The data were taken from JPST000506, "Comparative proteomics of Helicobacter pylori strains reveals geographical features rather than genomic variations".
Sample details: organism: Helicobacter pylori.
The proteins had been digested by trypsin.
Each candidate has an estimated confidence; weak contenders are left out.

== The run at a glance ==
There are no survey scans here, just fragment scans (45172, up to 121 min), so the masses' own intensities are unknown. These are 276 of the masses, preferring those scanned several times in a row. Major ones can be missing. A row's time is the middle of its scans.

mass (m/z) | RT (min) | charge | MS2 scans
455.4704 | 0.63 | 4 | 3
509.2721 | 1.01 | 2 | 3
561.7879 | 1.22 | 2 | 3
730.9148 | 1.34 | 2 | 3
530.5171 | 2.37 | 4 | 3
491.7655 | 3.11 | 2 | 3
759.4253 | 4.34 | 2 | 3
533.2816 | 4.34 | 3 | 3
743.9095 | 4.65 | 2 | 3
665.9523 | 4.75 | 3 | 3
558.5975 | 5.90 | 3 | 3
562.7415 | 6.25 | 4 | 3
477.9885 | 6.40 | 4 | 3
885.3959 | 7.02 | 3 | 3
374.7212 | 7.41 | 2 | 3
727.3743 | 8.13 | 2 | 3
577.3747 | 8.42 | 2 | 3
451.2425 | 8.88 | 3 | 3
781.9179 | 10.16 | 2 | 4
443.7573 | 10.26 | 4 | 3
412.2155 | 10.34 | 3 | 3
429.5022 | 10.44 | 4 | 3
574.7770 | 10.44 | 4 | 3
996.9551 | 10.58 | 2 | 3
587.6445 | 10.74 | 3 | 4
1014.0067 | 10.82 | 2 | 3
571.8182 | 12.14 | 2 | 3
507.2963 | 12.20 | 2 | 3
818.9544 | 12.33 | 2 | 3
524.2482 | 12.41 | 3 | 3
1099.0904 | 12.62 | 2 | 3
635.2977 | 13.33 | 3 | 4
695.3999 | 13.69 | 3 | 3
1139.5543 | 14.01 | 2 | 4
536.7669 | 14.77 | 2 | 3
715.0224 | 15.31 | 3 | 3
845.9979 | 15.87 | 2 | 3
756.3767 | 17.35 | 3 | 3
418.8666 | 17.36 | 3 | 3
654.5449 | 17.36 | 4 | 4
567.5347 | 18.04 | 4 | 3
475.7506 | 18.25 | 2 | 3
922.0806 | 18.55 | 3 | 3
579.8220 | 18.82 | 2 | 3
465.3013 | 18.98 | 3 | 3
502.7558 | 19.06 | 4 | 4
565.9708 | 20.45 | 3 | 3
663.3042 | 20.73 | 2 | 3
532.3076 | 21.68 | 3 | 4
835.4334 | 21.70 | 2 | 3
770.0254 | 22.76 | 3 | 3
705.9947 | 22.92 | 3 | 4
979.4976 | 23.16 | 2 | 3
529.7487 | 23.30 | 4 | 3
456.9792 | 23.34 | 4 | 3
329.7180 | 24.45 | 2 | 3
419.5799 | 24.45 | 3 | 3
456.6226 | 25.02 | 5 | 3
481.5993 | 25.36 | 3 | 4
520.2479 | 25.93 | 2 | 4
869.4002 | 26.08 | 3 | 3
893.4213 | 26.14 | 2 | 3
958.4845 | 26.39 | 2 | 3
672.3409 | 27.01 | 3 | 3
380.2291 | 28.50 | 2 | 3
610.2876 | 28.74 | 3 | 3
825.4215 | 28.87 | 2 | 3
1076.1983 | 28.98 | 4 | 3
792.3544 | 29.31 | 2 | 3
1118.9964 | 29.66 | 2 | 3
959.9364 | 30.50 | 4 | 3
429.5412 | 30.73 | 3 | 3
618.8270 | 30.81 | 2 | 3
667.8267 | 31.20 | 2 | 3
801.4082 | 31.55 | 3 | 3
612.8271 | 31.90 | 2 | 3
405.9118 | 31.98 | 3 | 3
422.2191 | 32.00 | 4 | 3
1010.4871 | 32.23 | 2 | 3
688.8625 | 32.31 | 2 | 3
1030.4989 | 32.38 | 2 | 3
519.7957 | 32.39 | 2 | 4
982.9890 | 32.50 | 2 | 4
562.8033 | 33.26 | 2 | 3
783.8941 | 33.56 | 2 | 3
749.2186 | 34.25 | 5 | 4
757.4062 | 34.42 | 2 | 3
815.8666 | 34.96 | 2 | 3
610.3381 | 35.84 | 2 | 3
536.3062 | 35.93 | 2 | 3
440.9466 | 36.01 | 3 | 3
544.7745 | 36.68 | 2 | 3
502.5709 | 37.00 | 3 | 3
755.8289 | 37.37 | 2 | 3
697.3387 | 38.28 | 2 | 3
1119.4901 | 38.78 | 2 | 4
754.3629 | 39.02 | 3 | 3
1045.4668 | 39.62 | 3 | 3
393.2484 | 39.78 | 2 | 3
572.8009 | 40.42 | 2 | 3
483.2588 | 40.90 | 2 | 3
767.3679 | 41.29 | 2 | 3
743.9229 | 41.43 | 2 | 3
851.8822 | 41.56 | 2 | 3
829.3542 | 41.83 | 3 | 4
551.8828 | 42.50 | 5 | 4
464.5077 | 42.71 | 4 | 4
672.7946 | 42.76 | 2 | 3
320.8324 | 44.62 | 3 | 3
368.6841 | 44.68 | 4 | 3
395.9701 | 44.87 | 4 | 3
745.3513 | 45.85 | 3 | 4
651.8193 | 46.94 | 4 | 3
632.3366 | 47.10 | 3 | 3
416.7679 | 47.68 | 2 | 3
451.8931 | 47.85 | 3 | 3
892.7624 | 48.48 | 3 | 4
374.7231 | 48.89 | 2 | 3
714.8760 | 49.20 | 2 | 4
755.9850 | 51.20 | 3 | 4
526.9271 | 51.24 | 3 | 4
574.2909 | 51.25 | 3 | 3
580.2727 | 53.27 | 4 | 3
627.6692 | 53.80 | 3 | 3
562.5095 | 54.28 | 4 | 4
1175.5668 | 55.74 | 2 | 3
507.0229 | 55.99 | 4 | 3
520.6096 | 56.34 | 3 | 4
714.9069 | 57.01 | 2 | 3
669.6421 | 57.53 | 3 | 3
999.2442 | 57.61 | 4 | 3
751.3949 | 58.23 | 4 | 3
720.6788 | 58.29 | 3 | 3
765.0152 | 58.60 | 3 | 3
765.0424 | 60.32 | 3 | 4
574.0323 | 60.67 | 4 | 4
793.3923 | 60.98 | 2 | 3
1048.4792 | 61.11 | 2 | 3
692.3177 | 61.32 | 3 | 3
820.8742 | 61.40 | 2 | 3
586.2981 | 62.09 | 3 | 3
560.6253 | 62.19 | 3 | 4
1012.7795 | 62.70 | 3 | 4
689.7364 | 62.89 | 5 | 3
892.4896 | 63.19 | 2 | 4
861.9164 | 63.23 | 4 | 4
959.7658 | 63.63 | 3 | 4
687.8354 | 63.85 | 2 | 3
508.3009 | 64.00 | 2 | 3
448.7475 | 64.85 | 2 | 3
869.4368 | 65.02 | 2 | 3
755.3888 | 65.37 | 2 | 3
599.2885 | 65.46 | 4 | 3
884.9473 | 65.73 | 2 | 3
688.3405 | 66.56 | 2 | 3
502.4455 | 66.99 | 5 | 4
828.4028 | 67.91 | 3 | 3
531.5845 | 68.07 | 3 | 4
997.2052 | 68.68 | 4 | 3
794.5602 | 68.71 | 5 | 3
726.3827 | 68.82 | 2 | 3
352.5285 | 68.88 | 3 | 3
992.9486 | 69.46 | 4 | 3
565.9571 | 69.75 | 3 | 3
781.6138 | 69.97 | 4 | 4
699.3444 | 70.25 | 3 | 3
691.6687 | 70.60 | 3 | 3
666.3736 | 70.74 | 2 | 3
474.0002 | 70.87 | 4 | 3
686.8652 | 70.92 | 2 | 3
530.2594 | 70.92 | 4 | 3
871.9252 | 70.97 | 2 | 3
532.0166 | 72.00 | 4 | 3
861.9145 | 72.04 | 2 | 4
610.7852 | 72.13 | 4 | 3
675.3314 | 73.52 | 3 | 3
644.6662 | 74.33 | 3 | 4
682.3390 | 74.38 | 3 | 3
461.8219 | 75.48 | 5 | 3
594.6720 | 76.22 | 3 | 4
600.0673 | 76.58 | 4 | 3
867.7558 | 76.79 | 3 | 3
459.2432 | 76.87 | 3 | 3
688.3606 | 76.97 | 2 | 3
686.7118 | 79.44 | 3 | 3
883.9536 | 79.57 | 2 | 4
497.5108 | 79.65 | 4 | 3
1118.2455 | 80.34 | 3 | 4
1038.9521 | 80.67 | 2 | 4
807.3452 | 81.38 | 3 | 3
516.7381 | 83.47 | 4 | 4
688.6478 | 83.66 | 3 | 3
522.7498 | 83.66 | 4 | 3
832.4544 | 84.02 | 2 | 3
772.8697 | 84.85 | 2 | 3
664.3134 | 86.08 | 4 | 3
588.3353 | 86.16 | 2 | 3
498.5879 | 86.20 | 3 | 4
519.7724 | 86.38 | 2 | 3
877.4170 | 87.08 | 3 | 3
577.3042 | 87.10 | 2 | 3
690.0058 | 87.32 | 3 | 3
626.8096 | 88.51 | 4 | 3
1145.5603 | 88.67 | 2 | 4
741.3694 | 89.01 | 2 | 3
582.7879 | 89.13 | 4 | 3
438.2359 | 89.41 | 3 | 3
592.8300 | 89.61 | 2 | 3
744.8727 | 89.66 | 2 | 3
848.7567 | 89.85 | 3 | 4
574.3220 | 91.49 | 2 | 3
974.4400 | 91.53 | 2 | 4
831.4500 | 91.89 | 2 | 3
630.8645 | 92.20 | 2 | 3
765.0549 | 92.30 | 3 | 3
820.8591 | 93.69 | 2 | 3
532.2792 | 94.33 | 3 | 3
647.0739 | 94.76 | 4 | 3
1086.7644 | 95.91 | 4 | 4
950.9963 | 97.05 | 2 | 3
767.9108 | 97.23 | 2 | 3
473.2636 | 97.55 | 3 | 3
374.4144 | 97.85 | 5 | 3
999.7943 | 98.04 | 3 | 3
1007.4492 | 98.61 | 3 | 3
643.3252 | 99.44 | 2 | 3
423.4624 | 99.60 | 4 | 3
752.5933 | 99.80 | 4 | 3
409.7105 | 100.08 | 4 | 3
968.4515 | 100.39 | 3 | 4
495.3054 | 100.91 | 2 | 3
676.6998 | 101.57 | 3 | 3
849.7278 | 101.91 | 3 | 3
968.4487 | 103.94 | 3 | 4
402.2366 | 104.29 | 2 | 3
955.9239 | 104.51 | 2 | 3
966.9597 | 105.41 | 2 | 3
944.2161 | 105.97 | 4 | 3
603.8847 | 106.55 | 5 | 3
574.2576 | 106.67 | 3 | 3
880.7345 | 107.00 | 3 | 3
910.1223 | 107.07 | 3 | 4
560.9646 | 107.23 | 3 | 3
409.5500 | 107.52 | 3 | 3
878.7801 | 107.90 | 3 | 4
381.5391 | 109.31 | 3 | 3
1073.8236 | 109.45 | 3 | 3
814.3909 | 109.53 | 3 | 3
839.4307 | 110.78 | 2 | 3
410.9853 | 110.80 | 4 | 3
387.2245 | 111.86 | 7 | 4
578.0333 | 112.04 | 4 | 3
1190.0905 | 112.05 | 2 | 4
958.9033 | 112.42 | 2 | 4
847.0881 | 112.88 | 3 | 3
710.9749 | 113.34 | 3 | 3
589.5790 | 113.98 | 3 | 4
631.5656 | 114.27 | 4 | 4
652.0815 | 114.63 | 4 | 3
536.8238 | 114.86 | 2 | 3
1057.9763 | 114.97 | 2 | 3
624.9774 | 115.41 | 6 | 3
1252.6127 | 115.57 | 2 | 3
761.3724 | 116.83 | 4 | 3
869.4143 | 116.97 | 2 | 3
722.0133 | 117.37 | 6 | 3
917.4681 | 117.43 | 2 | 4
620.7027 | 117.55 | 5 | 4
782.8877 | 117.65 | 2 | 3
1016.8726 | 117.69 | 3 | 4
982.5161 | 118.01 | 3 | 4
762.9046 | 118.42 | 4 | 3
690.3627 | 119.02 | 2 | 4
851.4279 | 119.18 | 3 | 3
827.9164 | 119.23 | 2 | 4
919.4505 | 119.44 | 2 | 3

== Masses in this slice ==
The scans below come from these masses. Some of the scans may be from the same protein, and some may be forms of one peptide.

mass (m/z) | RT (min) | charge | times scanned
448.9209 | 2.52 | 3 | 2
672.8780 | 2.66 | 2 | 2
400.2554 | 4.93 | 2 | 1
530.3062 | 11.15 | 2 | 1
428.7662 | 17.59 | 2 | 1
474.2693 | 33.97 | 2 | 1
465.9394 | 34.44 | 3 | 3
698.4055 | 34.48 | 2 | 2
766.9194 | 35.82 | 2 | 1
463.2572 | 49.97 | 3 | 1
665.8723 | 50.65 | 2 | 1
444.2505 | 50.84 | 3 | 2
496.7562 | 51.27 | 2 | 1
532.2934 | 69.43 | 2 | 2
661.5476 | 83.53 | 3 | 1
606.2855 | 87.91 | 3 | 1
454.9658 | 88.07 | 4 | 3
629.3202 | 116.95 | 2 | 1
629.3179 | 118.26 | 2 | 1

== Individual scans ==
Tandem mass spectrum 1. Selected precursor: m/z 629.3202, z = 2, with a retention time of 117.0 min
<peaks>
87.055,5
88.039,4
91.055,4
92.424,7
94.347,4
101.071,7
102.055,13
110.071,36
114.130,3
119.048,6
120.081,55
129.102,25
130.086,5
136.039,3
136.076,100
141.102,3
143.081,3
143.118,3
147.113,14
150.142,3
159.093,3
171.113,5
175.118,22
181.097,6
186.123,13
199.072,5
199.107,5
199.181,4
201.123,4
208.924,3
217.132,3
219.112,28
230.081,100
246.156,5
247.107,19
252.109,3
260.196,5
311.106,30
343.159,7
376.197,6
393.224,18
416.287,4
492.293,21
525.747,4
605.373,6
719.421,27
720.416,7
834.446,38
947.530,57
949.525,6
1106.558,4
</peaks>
Ranked matches:
1. YM(ox)LDNLVFAR (prob. 99%)
Source protein: DNA-directed RNA polymerase subunit omega (rpoZ, P60325)
Marked peaks:
imm. N: 87.055
imm. D: 88.039
imm. F: 120.081
imm. Y: 136.076
y1: 175.118
int(FA): 219.112
y2: 246.156
b2-CH4SO: 247.107
b2: 311.106
int(LDN): 343.159
y3-NH3: 376.197
y3: 393.224
y4: 492.293
y5: 605.373
y6: 719.421
y7: 834.446
y8: 947.530

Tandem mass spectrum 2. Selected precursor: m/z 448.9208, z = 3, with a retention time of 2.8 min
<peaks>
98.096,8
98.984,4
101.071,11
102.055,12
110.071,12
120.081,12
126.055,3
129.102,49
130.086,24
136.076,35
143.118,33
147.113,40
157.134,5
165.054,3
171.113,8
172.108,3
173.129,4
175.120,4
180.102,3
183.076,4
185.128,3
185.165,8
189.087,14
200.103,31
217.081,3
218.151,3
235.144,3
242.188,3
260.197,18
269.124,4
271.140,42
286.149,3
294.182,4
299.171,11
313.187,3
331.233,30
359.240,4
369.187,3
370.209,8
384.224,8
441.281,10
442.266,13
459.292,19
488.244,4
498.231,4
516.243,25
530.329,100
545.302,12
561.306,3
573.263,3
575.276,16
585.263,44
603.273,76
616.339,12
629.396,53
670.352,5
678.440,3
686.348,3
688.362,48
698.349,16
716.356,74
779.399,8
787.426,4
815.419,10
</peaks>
Ranked matches:
1. ERTESLVAQALK (prob. 99%)
Source protein: DNA-directed RNA polymerase subunit omega (rpoZ, P60325)
Marked peaks:
imm. Q: 101.071
a1: 102.055
y1-H2O: 129.102
y1-NH3: 130.086
int(VA-CO): 143.118
y1: 147.113
int(AL-CO): 157.134
int(VA): 171.113
int(AQ-CO): 172.108
int(AL): 185.128
int(ES-CO): 189.087
int(AQ): 200.103
int(ES): 217.081
y2-H2O: 242.188
y2: 260.197
b2-NH3: 269.124
int(AQA): 271.140
b2: 286.149
int(VAQ): 299.171
int(QAL): 313.187
y3: 331.233
b3-H2O: 369.187
int(VAQA): 370.209
int(AQAL): 384.224
y4-H2O: 441.281
y4-NH3: 442.266
y4: 459.292
a4: 488.244
b4-H2O: 498.231
b4: 516.243
y5: 530.329
a5: 575.276
b5-H2O: 585.263
b5: 603.273
y6: 629.396
a6: 688.362
b6-H2O: 698.349
b6: 716.356
a7: 787.426
b7: 815.419

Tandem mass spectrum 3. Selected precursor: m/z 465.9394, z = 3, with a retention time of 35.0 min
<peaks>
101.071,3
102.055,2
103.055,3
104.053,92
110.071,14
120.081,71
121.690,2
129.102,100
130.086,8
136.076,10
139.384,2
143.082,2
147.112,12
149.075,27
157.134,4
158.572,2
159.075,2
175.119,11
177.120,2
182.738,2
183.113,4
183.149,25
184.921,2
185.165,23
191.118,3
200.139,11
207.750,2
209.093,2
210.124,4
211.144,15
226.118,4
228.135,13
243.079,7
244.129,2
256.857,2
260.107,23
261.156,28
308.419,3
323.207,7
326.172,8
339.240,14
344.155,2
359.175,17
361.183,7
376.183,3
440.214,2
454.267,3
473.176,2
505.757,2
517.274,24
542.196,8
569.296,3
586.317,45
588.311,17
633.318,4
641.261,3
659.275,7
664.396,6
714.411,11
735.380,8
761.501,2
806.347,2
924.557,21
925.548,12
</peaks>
Ranked matches:
1. MQVIPLKPLDNK (prob. 99%)
Source protein: Acid--amine ligase YgiC (ygiC, A0AAD1G4H9)
Marked peaks:
imm. Q: 101.071
imm. M: 104.053
y1-H2O: 129.102
y1-NH3: 130.086
y1: 147.112
b2-NH3: 243.079
y2-NH3: 244.129
b2: 260.107
y2: 261.156
int(PLD): 326.172
int(PLK): 339.240
b3: 359.175
y3: 376.183
int(PLDN): 440.214
b8²⁺: 454.267
y5-NH3: 569.296
y5: 586.317
y6: 714.411
y8: 924.557

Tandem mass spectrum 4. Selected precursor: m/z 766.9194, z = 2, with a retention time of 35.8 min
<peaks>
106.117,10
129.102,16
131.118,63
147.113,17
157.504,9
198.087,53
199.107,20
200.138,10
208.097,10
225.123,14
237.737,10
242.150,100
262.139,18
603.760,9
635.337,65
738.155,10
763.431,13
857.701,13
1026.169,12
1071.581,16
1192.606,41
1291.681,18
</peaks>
Ranked matches:
1. IQVSDNLKPYIDK (prob. 99%)
Source protein: Neuraminyllactose-binding hemagglutinin (BB468_07300, A0AB36S200)
Marked peaks:
y1-H2O: 129.102
y1: 147.113
b2-NH3: 225.123
b2: 242.150
y2: 262.139
y5: 635.337
y6: 763.431
y10: 1192.606
y11: 1291.681

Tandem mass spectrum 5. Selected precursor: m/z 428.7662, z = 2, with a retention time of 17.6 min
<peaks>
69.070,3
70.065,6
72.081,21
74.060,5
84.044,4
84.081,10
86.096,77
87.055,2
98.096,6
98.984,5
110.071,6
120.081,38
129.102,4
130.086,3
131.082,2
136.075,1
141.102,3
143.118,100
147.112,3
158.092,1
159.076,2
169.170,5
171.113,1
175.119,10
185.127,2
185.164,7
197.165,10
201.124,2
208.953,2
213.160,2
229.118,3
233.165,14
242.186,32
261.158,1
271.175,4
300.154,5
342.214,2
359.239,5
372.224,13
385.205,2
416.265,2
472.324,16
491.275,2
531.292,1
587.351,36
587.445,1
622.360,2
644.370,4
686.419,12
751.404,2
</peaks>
Ranked matches:
1. (cam)-LVDIAIR (prob. 75%)
Source protein: DNA-directed RNA polymerase subunit omega (rpoZ, P60325), if the peptide is right
Marked peaks:
imm. V: 72.081
imm. L/I: 86.096
a1: 143.118
y1-NH3: 158.092
b1: 171.113
y1: 175.119
int(IA): 185.127
int(DI-CO): 201.124
int(DI): 229.118
a2: 242.186
y2-NH3: 271.175
int(DIA): 300.154
y3-NH3: 342.214
y3: 359.239
b3: 385.205
y4: 472.324
y5: 587.351
y6: 686.419

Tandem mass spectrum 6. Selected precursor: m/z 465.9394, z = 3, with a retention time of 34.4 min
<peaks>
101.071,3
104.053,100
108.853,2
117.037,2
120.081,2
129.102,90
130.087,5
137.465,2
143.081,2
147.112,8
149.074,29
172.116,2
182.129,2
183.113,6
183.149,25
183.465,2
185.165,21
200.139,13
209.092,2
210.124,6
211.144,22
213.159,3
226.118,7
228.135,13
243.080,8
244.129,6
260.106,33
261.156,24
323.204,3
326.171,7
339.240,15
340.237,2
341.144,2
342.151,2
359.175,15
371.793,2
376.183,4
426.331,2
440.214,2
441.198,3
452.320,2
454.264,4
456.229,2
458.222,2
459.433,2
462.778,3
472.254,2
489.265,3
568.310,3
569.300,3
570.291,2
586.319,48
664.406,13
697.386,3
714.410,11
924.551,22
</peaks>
Same precursor as scan 3. The peaks in common include that scan's b2, b3, y1, y2, y3, y5, y6 and y8.
Ranked matches:
1. MQVIPLKPLDNK (prob. 99%)
Source protein: Acid--amine ligase YgiC (ygiC, A0AAD1G4H9)
Marked peaks:
imm. Q: 101.071
imm. M: 104.053
y1-H2O: 129.102
y1-NH3: 130.087
y1: 147.112
int(IP-CO): 183.149
int(VI-CO): 185.165
int(QV-CO): 200.139
int(IP): 211.144
int(VI): 213.159
int(QV): 228.135
b2-NH3: 243.080
y2-NH3: 244.129
b2: 260.106
y2: 261.156
int(PLD): 326.171
int(PLK): 339.240
b3-NH3: 342.151
b3: 359.175
y3: 376.183
int(PLDN): 440.214
int(IPLK): 452.320
y8-NH3²⁺: 454.264
y8²⁺: 462.778
b4: 472.254
y4: 489.265
y5-H2O: 568.310
y5: 586.319
int(PLKPLD): 664.406
y6-NH3: 697.386
y6: 714.410
y8: 924.551

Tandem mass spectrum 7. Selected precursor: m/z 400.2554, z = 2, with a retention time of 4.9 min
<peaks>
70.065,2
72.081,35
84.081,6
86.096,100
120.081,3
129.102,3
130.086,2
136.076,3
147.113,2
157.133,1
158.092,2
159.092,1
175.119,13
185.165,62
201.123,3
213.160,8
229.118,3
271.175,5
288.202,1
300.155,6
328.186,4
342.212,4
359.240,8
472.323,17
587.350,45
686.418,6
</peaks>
Ranked matches:
1. LVDIAIR (prob. 99%)
Source protein: DNA-directed RNA polymerase subunit omega (rpoZ, P60325)
Marked peaks:
imm. V: 72.081
imm. L/I: 86.096
y1-NH3: 158.092
y1: 175.119
a2: 185.165
int(DI-CO): 201.123
b2: 213.160
int(DI): 229.118
y2-NH3: 271.175
y2: 288.202
int(DIA): 300.155
b3: 328.186
y3-NH3: 342.212
y3: 359.240
y4: 472.323
y5: 587.350
y6: 686.418

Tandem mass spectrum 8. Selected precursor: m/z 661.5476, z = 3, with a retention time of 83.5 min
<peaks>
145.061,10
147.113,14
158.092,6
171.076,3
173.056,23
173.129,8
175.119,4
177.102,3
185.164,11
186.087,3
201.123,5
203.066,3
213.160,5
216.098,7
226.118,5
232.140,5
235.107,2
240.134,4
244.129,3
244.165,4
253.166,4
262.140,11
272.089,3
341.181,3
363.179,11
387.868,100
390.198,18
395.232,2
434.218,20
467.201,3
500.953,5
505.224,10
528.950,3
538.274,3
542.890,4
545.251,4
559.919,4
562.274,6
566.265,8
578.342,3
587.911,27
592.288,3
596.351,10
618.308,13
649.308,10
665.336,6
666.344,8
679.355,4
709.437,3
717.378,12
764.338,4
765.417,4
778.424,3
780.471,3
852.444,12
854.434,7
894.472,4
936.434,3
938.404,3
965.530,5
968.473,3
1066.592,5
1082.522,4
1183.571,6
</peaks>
Ranked matches: unassigned

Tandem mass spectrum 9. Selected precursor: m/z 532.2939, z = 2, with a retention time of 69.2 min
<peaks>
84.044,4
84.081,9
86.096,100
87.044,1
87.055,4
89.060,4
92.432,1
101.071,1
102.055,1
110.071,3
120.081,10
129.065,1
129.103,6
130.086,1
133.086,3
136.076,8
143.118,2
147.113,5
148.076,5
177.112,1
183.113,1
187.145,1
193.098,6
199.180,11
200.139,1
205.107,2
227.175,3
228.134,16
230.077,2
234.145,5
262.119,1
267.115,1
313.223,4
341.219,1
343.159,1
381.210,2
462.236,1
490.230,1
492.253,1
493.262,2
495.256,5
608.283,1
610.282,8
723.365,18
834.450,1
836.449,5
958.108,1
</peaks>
Ranked matches:
1. GGLILDNFSK (prob. 99%)
Source protein: Acid--amine ligase YgiC (ygiC, A0AAD1G4H9)
Marked peaks:
imm. K-NH3: 84.081
imm. L/I: 86.096
a2: 87.055
imm. F: 120.081
y1-H2O: 129.103
y1-NH3: 130.086
y1: 147.113
int(LI-CO): 199.180
a3: 200.139
int(LI): 227.175
b3: 228.134
int(DN): 230.077
y2: 234.145
int(NF): 262.119
a4: 313.223
b4: 341.219
int(LDN): 343.159
y3: 381.210
int(LDNF): 490.230
y4: 495.256
y5: 610.282
y6: 723.365
y7: 836.449

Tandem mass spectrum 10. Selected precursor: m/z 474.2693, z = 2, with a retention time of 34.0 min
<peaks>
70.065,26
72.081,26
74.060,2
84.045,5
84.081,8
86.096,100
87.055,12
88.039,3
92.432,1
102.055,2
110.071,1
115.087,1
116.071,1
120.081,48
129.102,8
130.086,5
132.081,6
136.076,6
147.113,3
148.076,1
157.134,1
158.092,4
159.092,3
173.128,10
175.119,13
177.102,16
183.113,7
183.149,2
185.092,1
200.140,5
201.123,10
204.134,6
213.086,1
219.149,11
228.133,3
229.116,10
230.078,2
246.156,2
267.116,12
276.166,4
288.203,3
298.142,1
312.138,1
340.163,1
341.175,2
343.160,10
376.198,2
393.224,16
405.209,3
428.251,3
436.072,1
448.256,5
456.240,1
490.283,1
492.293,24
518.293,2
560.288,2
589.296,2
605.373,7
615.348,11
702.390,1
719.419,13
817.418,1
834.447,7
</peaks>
Compared with scan 1, this peptide measures about 310.10 Da lighter. The peaks in common include that scan's y1, y2, y3, y4, y5, y6 and y7.
Ranked matches:
1. LDNLVFAR (prob. 99%)
Source protein: DNA-directed RNA polymerase subunit omega (rpoZ, P60325)
Marked peaks:
imm. V: 72.081
imm. L/I: 86.096
imm. N: 87.055
imm. D: 88.039
imm. F: 120.081
y1-NH3: 158.092
y1: 175.119
int(NL-CO): 200.140
a2: 201.123
int(NL): 228.133
b2: 229.116
int(DN): 230.078
y2: 246.156
b3: 343.160
y3-NH3: 376.198
y3: 393.224
a4: 428.251
b4: 456.240
y4: 492.293
y5: 605.373
y6: 719.419
y7-NH3: 817.418
y7: 834.447

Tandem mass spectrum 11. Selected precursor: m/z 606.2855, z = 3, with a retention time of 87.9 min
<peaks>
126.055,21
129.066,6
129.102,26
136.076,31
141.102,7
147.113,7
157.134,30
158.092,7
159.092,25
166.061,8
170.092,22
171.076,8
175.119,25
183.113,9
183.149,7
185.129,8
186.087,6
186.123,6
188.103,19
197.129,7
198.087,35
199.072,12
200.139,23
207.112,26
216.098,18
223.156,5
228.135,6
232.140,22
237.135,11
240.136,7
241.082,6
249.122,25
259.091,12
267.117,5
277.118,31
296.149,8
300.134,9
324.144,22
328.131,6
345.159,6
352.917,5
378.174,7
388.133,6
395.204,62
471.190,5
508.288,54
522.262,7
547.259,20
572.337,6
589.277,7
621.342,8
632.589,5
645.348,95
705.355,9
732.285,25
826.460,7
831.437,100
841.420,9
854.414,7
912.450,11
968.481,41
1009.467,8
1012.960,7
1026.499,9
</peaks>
Ranked matches:
1. QSFEEEVHWHIYGR (prob. 99%)
Source protein: Acid--amine ligase YgiC (ygiC, A0AAD1G4H9)
Marked peaks:
imm. Y: 136.076
y1-NH3: 158.092
imm. W: 159.092
y1: 175.119
a2: 188.103
b2-H2O: 198.087
b2-NH3: 199.072
b2: 216.098
y2: 232.140
int(VH): 237.135
int(EE-H2O): 241.082
int(FE-CO): 249.122
int(EE): 259.091
int(FE): 277.118
int(HW-CO): 296.149
int(HW): 324.144
b3-H2O: 345.159
y3-NH3: 378.174
int(EEE): 388.133
y3: 395.204
y4: 508.288
y5: 645.348
b6-H2O: 732.285
y7: 968.481

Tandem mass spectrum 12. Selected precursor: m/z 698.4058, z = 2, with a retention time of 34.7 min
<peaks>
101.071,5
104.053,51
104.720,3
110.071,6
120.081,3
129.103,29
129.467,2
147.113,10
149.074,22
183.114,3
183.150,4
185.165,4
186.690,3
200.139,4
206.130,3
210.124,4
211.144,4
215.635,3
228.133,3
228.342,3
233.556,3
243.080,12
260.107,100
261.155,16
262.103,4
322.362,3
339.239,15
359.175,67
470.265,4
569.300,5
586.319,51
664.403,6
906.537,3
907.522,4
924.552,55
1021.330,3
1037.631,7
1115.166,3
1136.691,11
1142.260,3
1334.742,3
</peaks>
The same neutral mass as scan 3, at another charge and at about the same time. Shared peaks include that scan's b2, b3, y1, y2, y5 and y8.
Ranked matches:
1. MQVIPLKPLDNK (prob. 99%)
Source protein: Acid--amine ligase YgiC (ygiC, A0AAD1G4H9)
Marked peaks:
imm. Q: 101.071
imm. M: 104.053
y1-H2O: 129.103
y1: 147.113
int(IP-CO): 183.150
int(QV-CO): 200.139
int(IP): 211.144
int(QV): 228.133
b2-NH3: 243.080
b2: 260.107
y2: 261.155
int(PLK): 339.239
b3: 359.175
y5: 586.319
int(PLKPLD): 664.403
y8-H2O: 906.537
y8-NH3: 907.522
y8: 924.552
y9: 1037.631

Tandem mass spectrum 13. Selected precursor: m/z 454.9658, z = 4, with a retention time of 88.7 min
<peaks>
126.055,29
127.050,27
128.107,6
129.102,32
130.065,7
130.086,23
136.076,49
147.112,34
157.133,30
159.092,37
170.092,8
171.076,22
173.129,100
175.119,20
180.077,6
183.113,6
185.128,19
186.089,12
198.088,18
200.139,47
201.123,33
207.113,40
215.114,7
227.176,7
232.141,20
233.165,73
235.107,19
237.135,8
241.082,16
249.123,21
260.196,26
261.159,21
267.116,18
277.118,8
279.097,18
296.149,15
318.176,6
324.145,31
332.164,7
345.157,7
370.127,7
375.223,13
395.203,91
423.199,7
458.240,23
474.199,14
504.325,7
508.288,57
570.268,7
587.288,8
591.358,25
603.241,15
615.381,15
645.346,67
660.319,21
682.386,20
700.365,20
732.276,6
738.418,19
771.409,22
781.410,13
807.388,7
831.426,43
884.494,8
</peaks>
Same neutral mass as scan 11, at another charge. Recurring here: that scan's y1, y2, y3, y4 and y5.
Ranked matches:
1. QSFEEEVHWHIYGR (prob. 90%)
Source protein: Acid--amine ligase YgiC (ygiC, A0AAD1G4H9)
Marked peaks:
imm. Y: 136.076
imm. W: 159.092
y1: 175.119
b2-H2O: 198.088
y2-NH3: 215.114
y2: 232.141
b3-H2O: 345.157
y3: 395.203
b4-H2O: 474.199
y4: 508.288
b5-H2O: 603.241
y5: 645.346
y6: 831.426

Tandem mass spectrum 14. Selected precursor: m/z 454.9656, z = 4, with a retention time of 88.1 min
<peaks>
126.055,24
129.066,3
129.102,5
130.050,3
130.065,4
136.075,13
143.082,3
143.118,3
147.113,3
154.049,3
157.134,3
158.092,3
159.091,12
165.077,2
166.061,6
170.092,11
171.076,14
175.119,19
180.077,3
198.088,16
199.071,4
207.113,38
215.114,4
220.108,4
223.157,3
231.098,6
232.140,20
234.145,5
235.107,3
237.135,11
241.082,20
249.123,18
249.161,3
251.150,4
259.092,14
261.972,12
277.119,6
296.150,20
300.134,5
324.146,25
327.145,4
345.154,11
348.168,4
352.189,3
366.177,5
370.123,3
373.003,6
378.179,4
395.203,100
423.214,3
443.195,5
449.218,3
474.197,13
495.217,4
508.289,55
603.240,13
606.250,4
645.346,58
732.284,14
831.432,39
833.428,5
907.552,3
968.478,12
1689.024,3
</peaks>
Same precursor as scan 13. Shared peaks include scan 13's y1, y2, y3, y4, y5 and y6.
Ranked matches:
1. QSFEEEVHWHIYGR (prob. 99%)
Source protein: Acid--amine ligase YgiC (ygiC, A0AAD1G4H9)
Marked peaks:
imm. Y: 136.075
y1-NH3: 158.092
imm. W: 159.091
y1: 175.119
b2-H2O: 198.088
b2-NH3: 199.071
int(SF-CO): 207.113
y2-NH3: 215.114
int(HI-CO): 223.157
int(EE-CO): 231.098
y2: 232.140
int(SF): 235.107
int(VH): 237.135
int(EE-H2O): 241.082
int(FE-CO): 249.123
int(HI): 251.150
int(EE): 259.092
int(FE): 277.119
int(HW-CO): 296.150
int(HW): 324.146
b3-H2O: 345.154
int(EVH-H2O): 348.168
int(EVH): 366.177
y3-NH3: 378.179
y3: 395.203
int(VHW): 423.214
b4-H2O: 474.197
int(EEVH): 495.217
y4: 508.289
b5-H2O: 603.240
y5: 645.346
b6-H2O: 732.284
y6: 831.432
y7: 968.478

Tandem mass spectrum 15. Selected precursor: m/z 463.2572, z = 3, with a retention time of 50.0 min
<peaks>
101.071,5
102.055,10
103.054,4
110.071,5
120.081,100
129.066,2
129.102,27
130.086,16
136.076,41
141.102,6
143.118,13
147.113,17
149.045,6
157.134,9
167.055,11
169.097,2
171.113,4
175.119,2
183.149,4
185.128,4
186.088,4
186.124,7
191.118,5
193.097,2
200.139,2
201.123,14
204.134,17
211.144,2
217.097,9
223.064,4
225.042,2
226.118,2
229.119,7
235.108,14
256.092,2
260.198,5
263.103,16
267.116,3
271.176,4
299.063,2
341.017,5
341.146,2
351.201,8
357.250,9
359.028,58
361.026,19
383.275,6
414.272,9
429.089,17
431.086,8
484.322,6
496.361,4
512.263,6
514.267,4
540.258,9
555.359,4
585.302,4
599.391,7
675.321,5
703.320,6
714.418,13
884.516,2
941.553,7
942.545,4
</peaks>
Ranked matches:
1. FDLAGGLDGK(cam)PIK (prob. 70%)
Source protein: Acid--amine ligase YgiC (ygiC, A0AAD1G4H9), if the peptide is right
Marked peaks:
imm. F: 120.081
y1-H2O: 129.102
y1-NH3: 130.086
y1: 147.113
int(AGG): 186.088
a2: 235.108
y2: 260.198
b2: 263.103
y3: 357.250
y5: 599.391
y6: 714.418
y8: 884.516
y9: 941.553

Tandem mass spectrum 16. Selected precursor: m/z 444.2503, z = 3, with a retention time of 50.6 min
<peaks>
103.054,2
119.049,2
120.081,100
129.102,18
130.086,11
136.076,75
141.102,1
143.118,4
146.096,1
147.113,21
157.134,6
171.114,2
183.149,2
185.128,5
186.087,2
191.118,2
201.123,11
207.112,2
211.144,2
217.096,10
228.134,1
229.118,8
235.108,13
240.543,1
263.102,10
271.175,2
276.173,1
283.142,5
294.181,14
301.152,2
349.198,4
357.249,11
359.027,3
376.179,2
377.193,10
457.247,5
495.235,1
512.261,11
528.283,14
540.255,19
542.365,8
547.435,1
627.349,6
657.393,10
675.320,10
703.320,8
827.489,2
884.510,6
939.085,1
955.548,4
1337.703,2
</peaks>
Ranked matches:
1. FDLAGGLDGKPIK (prob. 99%)
Source protein: Acid--amine ligase YgiC (ygiC, A0AAD1G4H9)
Marked peaks:
imm. F: 120.081
y1-H2O: 129.102
y1-NH3: 130.086
int(GL-CO): 143.118
y1: 147.113
int(LA-CO): 157.134
int(GL): 171.114
int(PI-CO): 183.149
int(LA): 185.128
int(AGG): 186.087
int(DL-CO): 201.123
int(PI): 211.144
int(GGL): 228.134
int(DL): 229.118
a2: 235.108
b2: 263.102
int(DGK): 301.152
y3: 357.249
b3: 376.179
y5: 542.365
y6: 657.393
y8: 827.489
y9: 884.510
y10: 955.548
Likely also present: RGYYYVAYFK, charge 3, m/z 443.89; its peaks: y2 294.181, b3 377.193, y3 457.247, y4 528.283, b4 540.255, y5 627.349, b5 703.320

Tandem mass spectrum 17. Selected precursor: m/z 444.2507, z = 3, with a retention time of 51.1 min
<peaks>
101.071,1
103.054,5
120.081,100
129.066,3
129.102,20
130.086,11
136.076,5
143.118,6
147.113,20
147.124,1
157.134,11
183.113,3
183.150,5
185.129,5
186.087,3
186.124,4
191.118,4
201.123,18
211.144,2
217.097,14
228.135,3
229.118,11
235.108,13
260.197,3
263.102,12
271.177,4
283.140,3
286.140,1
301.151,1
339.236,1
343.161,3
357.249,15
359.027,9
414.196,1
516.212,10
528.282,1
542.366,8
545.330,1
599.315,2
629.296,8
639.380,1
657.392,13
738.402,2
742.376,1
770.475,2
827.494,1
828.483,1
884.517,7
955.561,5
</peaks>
Same precursor as scan 16. Shared peaks include scan 16's b2, y1, y3, y5, y6, y8, y9 and y10.
Ranked matches:
1. FDLAGGLDGKPIK (prob. 99%)
Source protein: Acid--amine ligase YgiC (ygiC, A0AAD1G4H9)
Marked peaks:
int(AG-CO): 101.071
imm. F: 120.081
int(AG): 129.066
y1-H2O: 129.102
y1-NH3: 130.086
y1: 147.113
int(LA-CO): 157.134
int(PI-CO): 183.150
int(LA): 185.129
int(AGG): 186.087
int(GK): 186.124
int(DL-CO): 201.123
int(PI): 211.144
int(GGL): 228.135
int(DL): 229.118
a2: 235.108
y2: 260.197
b2: 263.102
int(GLD): 286.140
int(DGK): 301.151
y3-H2O: 339.236
int(GGLD): 343.161
y3: 357.249
y5: 542.366
y6-H2O: 639.380
y6: 657.392
y7: 770.475
y8: 827.494
y9: 884.517
y10: 955.561

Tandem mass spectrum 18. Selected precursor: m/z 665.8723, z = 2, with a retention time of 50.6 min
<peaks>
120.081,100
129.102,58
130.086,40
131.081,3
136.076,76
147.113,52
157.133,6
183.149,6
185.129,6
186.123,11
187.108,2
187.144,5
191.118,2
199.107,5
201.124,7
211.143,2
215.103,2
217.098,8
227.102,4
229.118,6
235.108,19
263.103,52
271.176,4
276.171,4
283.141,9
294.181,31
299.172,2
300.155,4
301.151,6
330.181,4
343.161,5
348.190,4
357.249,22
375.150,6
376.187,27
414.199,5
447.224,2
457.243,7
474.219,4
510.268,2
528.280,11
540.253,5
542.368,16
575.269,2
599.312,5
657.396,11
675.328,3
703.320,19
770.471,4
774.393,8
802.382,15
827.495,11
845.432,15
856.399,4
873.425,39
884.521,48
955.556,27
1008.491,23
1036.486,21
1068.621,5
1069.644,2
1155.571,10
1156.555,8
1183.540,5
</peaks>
The same neutral mass as scan 17, in a different charge state and at about the same time. The peaks in common include scan 17's y1, y3, y5, y6, y7, y8, y9 and y10.
Ranked matches:
1. FDLAGGLDGKPIK (prob. 99%)
Source protein: Acid--amine ligase YgiC (ygiC, A0AAD1G4H9)
Marked peaks:
imm. F: 120.081
y1-H2O: 129.102
y1-NH3: 130.086
y1: 147.113
int(LA-CO): 157.133
int(PI-CO): 183.149
int(LA): 185.129
int(GK): 186.123
int(DL-CO): 201.124
int(PI): 211.143
int(DL): 229.118
a2: 235.108
b2: 263.103
int(LAGG): 299.172
int(DLA): 300.155
int(DGK): 301.151
int(GGLD): 343.161
a3: 348.190
y3: 357.249
b3: 376.187
b4: 447.224
y5: 542.368
y6: 657.396
y7: 770.471
y8: 827.495
y9: 884.521
y10: 955.556

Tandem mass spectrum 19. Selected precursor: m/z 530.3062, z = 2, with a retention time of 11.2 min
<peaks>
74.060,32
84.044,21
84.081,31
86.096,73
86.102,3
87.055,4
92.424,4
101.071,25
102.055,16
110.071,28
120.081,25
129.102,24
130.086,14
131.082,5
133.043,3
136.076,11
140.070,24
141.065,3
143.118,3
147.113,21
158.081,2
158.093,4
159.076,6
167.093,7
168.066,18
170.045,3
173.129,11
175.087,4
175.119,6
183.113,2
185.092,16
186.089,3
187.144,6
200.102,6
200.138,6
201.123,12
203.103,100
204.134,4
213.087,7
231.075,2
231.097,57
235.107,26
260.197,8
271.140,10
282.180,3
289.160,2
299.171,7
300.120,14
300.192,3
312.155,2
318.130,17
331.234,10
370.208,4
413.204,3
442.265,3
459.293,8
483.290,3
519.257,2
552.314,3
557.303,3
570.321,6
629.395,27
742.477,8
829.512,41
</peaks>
Relative to scan 2, the neutral mass is about 285.14 Da lighter. Shared peaks include that scan's y1, y2, y3, y4 and y6. Shifted by that mass: scan 2's b4 to 231.097 (b2 here), b5 to 318.130 (b3 here).
Ranked matches:
1. TESLVAQALK (prob. 99%)
Source protein: DNA-directed RNA polymerase subunit omega (rpoZ, P60325)
Marked peaks:
a1: 74.060
imm. E-H2O: 84.044
imm. K-NH3: 84.081
imm. L/I: 86.096
imm. Q: 101.071
imm. E: 102.055
y1-H2O: 129.102
y1-NH3: 130.086
y1: 147.113
int(SL-CO): 173.129
int(SL-H2O): 183.113
int(AQ): 200.102
int(SL): 201.123
a2: 203.103
b2-H2O: 213.087
b2: 231.097
y2: 260.197
int(AQA): 271.140
int(SLV-H2O): 282.180
int(VAQ): 299.171
b3-H2O: 300.120
int(SLV): 300.192
b3: 318.130
y3: 331.234
int(VAQA): 370.208
b4-H2O: 413.204
y4-NH3: 442.265
y4: 459.293
y6: 629.395
y7: 742.477
y8: 829.512

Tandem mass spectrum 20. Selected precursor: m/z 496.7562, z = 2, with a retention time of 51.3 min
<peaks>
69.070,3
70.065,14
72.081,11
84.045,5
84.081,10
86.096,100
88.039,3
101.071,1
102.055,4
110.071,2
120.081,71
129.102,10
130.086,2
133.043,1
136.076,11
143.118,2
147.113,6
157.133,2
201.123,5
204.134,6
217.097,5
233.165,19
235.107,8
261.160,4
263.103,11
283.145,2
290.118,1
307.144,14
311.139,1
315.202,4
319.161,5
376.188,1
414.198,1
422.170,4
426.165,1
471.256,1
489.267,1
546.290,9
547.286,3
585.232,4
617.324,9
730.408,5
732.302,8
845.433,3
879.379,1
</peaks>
Relative to scan 16, this peptide measures about 338.23 Da lighter. Recurring here: that scan's b2, b3 and y1. Moved by the same mass: scan 16's y5 to 204.134 (y2 here), y6 to 319.161 (y3 here), y8 to 489.267 (y5 here), y9 to 546.290 (y6 here), y10 to 617.324 (y7 here).
Ranked matches:
1. FDLAGGLDGK (prob. 99%)
Source protein: Acid--amine ligase YgiC (ygiC, A0AAD1G4H9)
Marked peaks:
imm. K-NH3: 84.081
imm. L/I: 86.096
imm. D: 88.039
imm. F: 120.081
y1-H2O: 129.102
y1-NH3: 130.086
y1: 147.113
y2: 204.134
a2: 235.107
b2: 263.103
y3: 319.161
b3: 376.188
y5-H2O: 471.256
y5: 489.267
y6: 546.290
y7: 617.324
y8: 730.408
y9: 845.433

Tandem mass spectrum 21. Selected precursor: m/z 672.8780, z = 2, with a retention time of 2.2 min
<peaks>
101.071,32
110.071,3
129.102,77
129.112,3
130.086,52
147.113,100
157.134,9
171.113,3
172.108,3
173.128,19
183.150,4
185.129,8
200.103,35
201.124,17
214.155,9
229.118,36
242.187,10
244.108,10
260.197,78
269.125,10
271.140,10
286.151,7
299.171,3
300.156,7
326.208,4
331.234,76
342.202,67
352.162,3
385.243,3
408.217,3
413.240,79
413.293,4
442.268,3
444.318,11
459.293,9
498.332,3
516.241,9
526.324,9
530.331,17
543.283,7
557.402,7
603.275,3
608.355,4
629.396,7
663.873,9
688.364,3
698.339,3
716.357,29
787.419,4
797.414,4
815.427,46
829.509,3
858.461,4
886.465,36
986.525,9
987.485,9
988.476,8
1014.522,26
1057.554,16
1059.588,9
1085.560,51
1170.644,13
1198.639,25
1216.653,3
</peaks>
Same neutral mass as scan 2, in a different charge state. The peaks in common include that scan's b6, b7, y1, y2, y3, y4, y5 and y6.
Ranked matches:
1. ERTESLVAQALK (prob. 99%)
Source protein: DNA-directed RNA polymerase subunit omega (rpoZ, P60325)
Marked peaks:
imm. Q: 101.071
y1-H2O: 129.102
imm. R: 129.112
y1-NH3: 130.086
y1: 147.113
int(AL-CO): 157.134
int(VA): 171.113
int(AQ-CO): 172.108
int(SL-CO): 173.128
int(AL): 185.129
int(AQ): 200.103
int(SL): 201.124
y2-H2O: 242.187
y2: 260.197
b2-NH3: 269.125
int(AQA): 271.140
b2: 286.151
int(VAQ): 299.171
y3: 331.234
b7²⁺: 408.217
y4-NH3: 442.268
y4: 459.293
b4: 516.241
y5: 530.331
b10²⁺: 543.283
b5: 603.275
y11²⁺: 608.355
y6: 629.396
precursor-H2O²⁺: 663.873
a6: 688.364
b6-H2O: 698.339
b6: 716.357
b7-H2O: 797.414
b7: 815.427
y8: 829.509
b8: 886.465
a9: 986.525
b9: 1014.522
b10: 1085.560
a11: 1170.644
b11: 1198.639

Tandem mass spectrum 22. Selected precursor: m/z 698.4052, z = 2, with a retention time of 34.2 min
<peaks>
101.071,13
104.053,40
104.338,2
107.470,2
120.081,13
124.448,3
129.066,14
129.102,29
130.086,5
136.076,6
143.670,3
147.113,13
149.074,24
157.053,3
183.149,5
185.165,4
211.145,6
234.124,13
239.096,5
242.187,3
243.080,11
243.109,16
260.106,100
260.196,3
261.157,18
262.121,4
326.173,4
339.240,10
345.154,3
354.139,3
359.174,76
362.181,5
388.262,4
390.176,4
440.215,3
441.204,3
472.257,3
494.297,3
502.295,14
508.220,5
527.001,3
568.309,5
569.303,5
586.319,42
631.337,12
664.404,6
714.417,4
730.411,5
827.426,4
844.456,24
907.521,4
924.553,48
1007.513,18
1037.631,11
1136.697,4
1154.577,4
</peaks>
Same neutral mass as scan 3, in a different charge state. Recurring here: that scan's b2, b3, y1, y2, y5, y6 and y8.
Ranked matches:
1. MQVIPLKPLDNK (prob. 99%)
Source protein: Acid--amine ligase YgiC (ygiC, A0AAD1G4H9)
Marked peaks:
imm. Q: 101.071
imm. M: 104.053
y1-H2O: 129.102
y1-NH3: 130.086
y1: 147.113
int(IP-CO): 183.149
int(IP): 211.145
int(LK): 242.187
b2-NH3: 243.080
b2: 260.106
y2: 261.157
int(PLD): 326.173
int(PLK): 339.240
b3: 359.174
int(PLDN): 440.215
b4: 472.257
b9-NH3²⁺: 502.295
y5-H2O: 568.309
b5: 569.303
y5: 586.319
int(PLKPLD): 664.404
y6: 714.417
y8-NH3: 907.521
y8: 924.553
y9: 1037.631
y10: 1136.697

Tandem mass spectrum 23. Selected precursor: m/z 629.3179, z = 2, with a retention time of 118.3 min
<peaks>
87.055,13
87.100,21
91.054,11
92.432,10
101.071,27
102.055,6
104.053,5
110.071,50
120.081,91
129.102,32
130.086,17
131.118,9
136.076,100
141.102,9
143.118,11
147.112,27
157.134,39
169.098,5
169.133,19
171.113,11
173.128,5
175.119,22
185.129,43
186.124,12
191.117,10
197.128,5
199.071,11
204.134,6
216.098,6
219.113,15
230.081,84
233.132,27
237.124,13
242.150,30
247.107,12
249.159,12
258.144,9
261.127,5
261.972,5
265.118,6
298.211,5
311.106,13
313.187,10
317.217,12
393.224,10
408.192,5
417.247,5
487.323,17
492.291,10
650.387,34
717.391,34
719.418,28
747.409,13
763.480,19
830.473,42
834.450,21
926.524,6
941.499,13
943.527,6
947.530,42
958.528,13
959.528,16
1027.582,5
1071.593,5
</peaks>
Same precursor as scan 1. The peaks in common include scan 1's b2, y1, y3, y4, y6, y7 and y8.
Ranked matches:
1. YM(ox)LDNLVFAR (prob. 99%)
Source protein: DNA-directed RNA polymerase subunit omega (rpoZ, P60325)
Marked peaks:
imm. N: 87.055
imm. M: 104.053
imm. F: 120.081
imm. Y: 136.076
y1: 175.119
b2-CH4SO: 247.107
b2: 311.106
y3: 393.224
y4: 492.291
y6: 719.418
y7: 834.450
y8: 947.530
Likely also present: KRVEYALTYIYGIGLK, charge 3, m/z 629.70; its peaks: y1 147.112, y3 317.217, y5 487.323, y6 650.387, b6 747.409, y9 1027.582

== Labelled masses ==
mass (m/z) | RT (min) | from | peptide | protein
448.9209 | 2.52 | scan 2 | ERTESLVAQALK | rpoZ
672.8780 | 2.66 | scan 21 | ERTESLVAQALK | rpoZ
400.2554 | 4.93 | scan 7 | LVDIAIR | rpoZ
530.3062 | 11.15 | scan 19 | TESLVAQALK | rpoZ
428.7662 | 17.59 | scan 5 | (cam)-LVDIAIR (uncertain) | rpoZ, if the peptide is right
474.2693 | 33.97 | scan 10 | LDNLVFAR | rpoZ
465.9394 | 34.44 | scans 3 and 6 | MQVIPLKPLDNK | ygiC
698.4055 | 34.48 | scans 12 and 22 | MQVIPLKPLDNK | ygiC
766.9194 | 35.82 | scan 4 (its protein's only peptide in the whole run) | IQVSDNLKPYIDK | Neuraminyllactose-binding hemagglutinin (A0AB36S200) (rests on one peptide)
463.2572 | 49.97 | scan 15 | FDLAGGLDGK(cam)PIK (uncertain) | ygiC, if the peptide is right
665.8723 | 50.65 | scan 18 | FDLAGGLDGKPIK | ygiC
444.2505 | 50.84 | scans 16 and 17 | FDLAGGLDGKPIK | ygiC
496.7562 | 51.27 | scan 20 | FDLAGGLDGK | ygiC
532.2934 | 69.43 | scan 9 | GGLILDNFSK | ygiC
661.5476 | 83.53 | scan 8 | unknown | -
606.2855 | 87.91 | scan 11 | QSFEEEVHWHIYGR | ygiC
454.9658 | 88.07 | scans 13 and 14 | QSFEEEVHWHIYGR | ygiC
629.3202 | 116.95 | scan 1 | YM(ox)LDNLVFAR | rpoZ
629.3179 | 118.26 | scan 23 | YM(ox)LDNLVFAR | rpoZ

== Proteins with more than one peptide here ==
- Scans 1, 2, 7, 10, 19, 21 and 23: 5 peptides of DNA-directed RNA polymerase subunit omega (rpoZ, P60325). These scans cover residues 4-15, 22-31 and 52-58 of its 74 residues. Scan 5 may belong here too.
- Scans 3, 6, 9, 11, 12, 13, 14, 16, 17, 18, 20 and 22: 5 peptides of Acid--amine ligase YgiC (ygiC, A0AAD1G4H9). These scans cover residues 1-12, 85-111 and 374-383 of its 390 residues. Scan 15 may belong here too.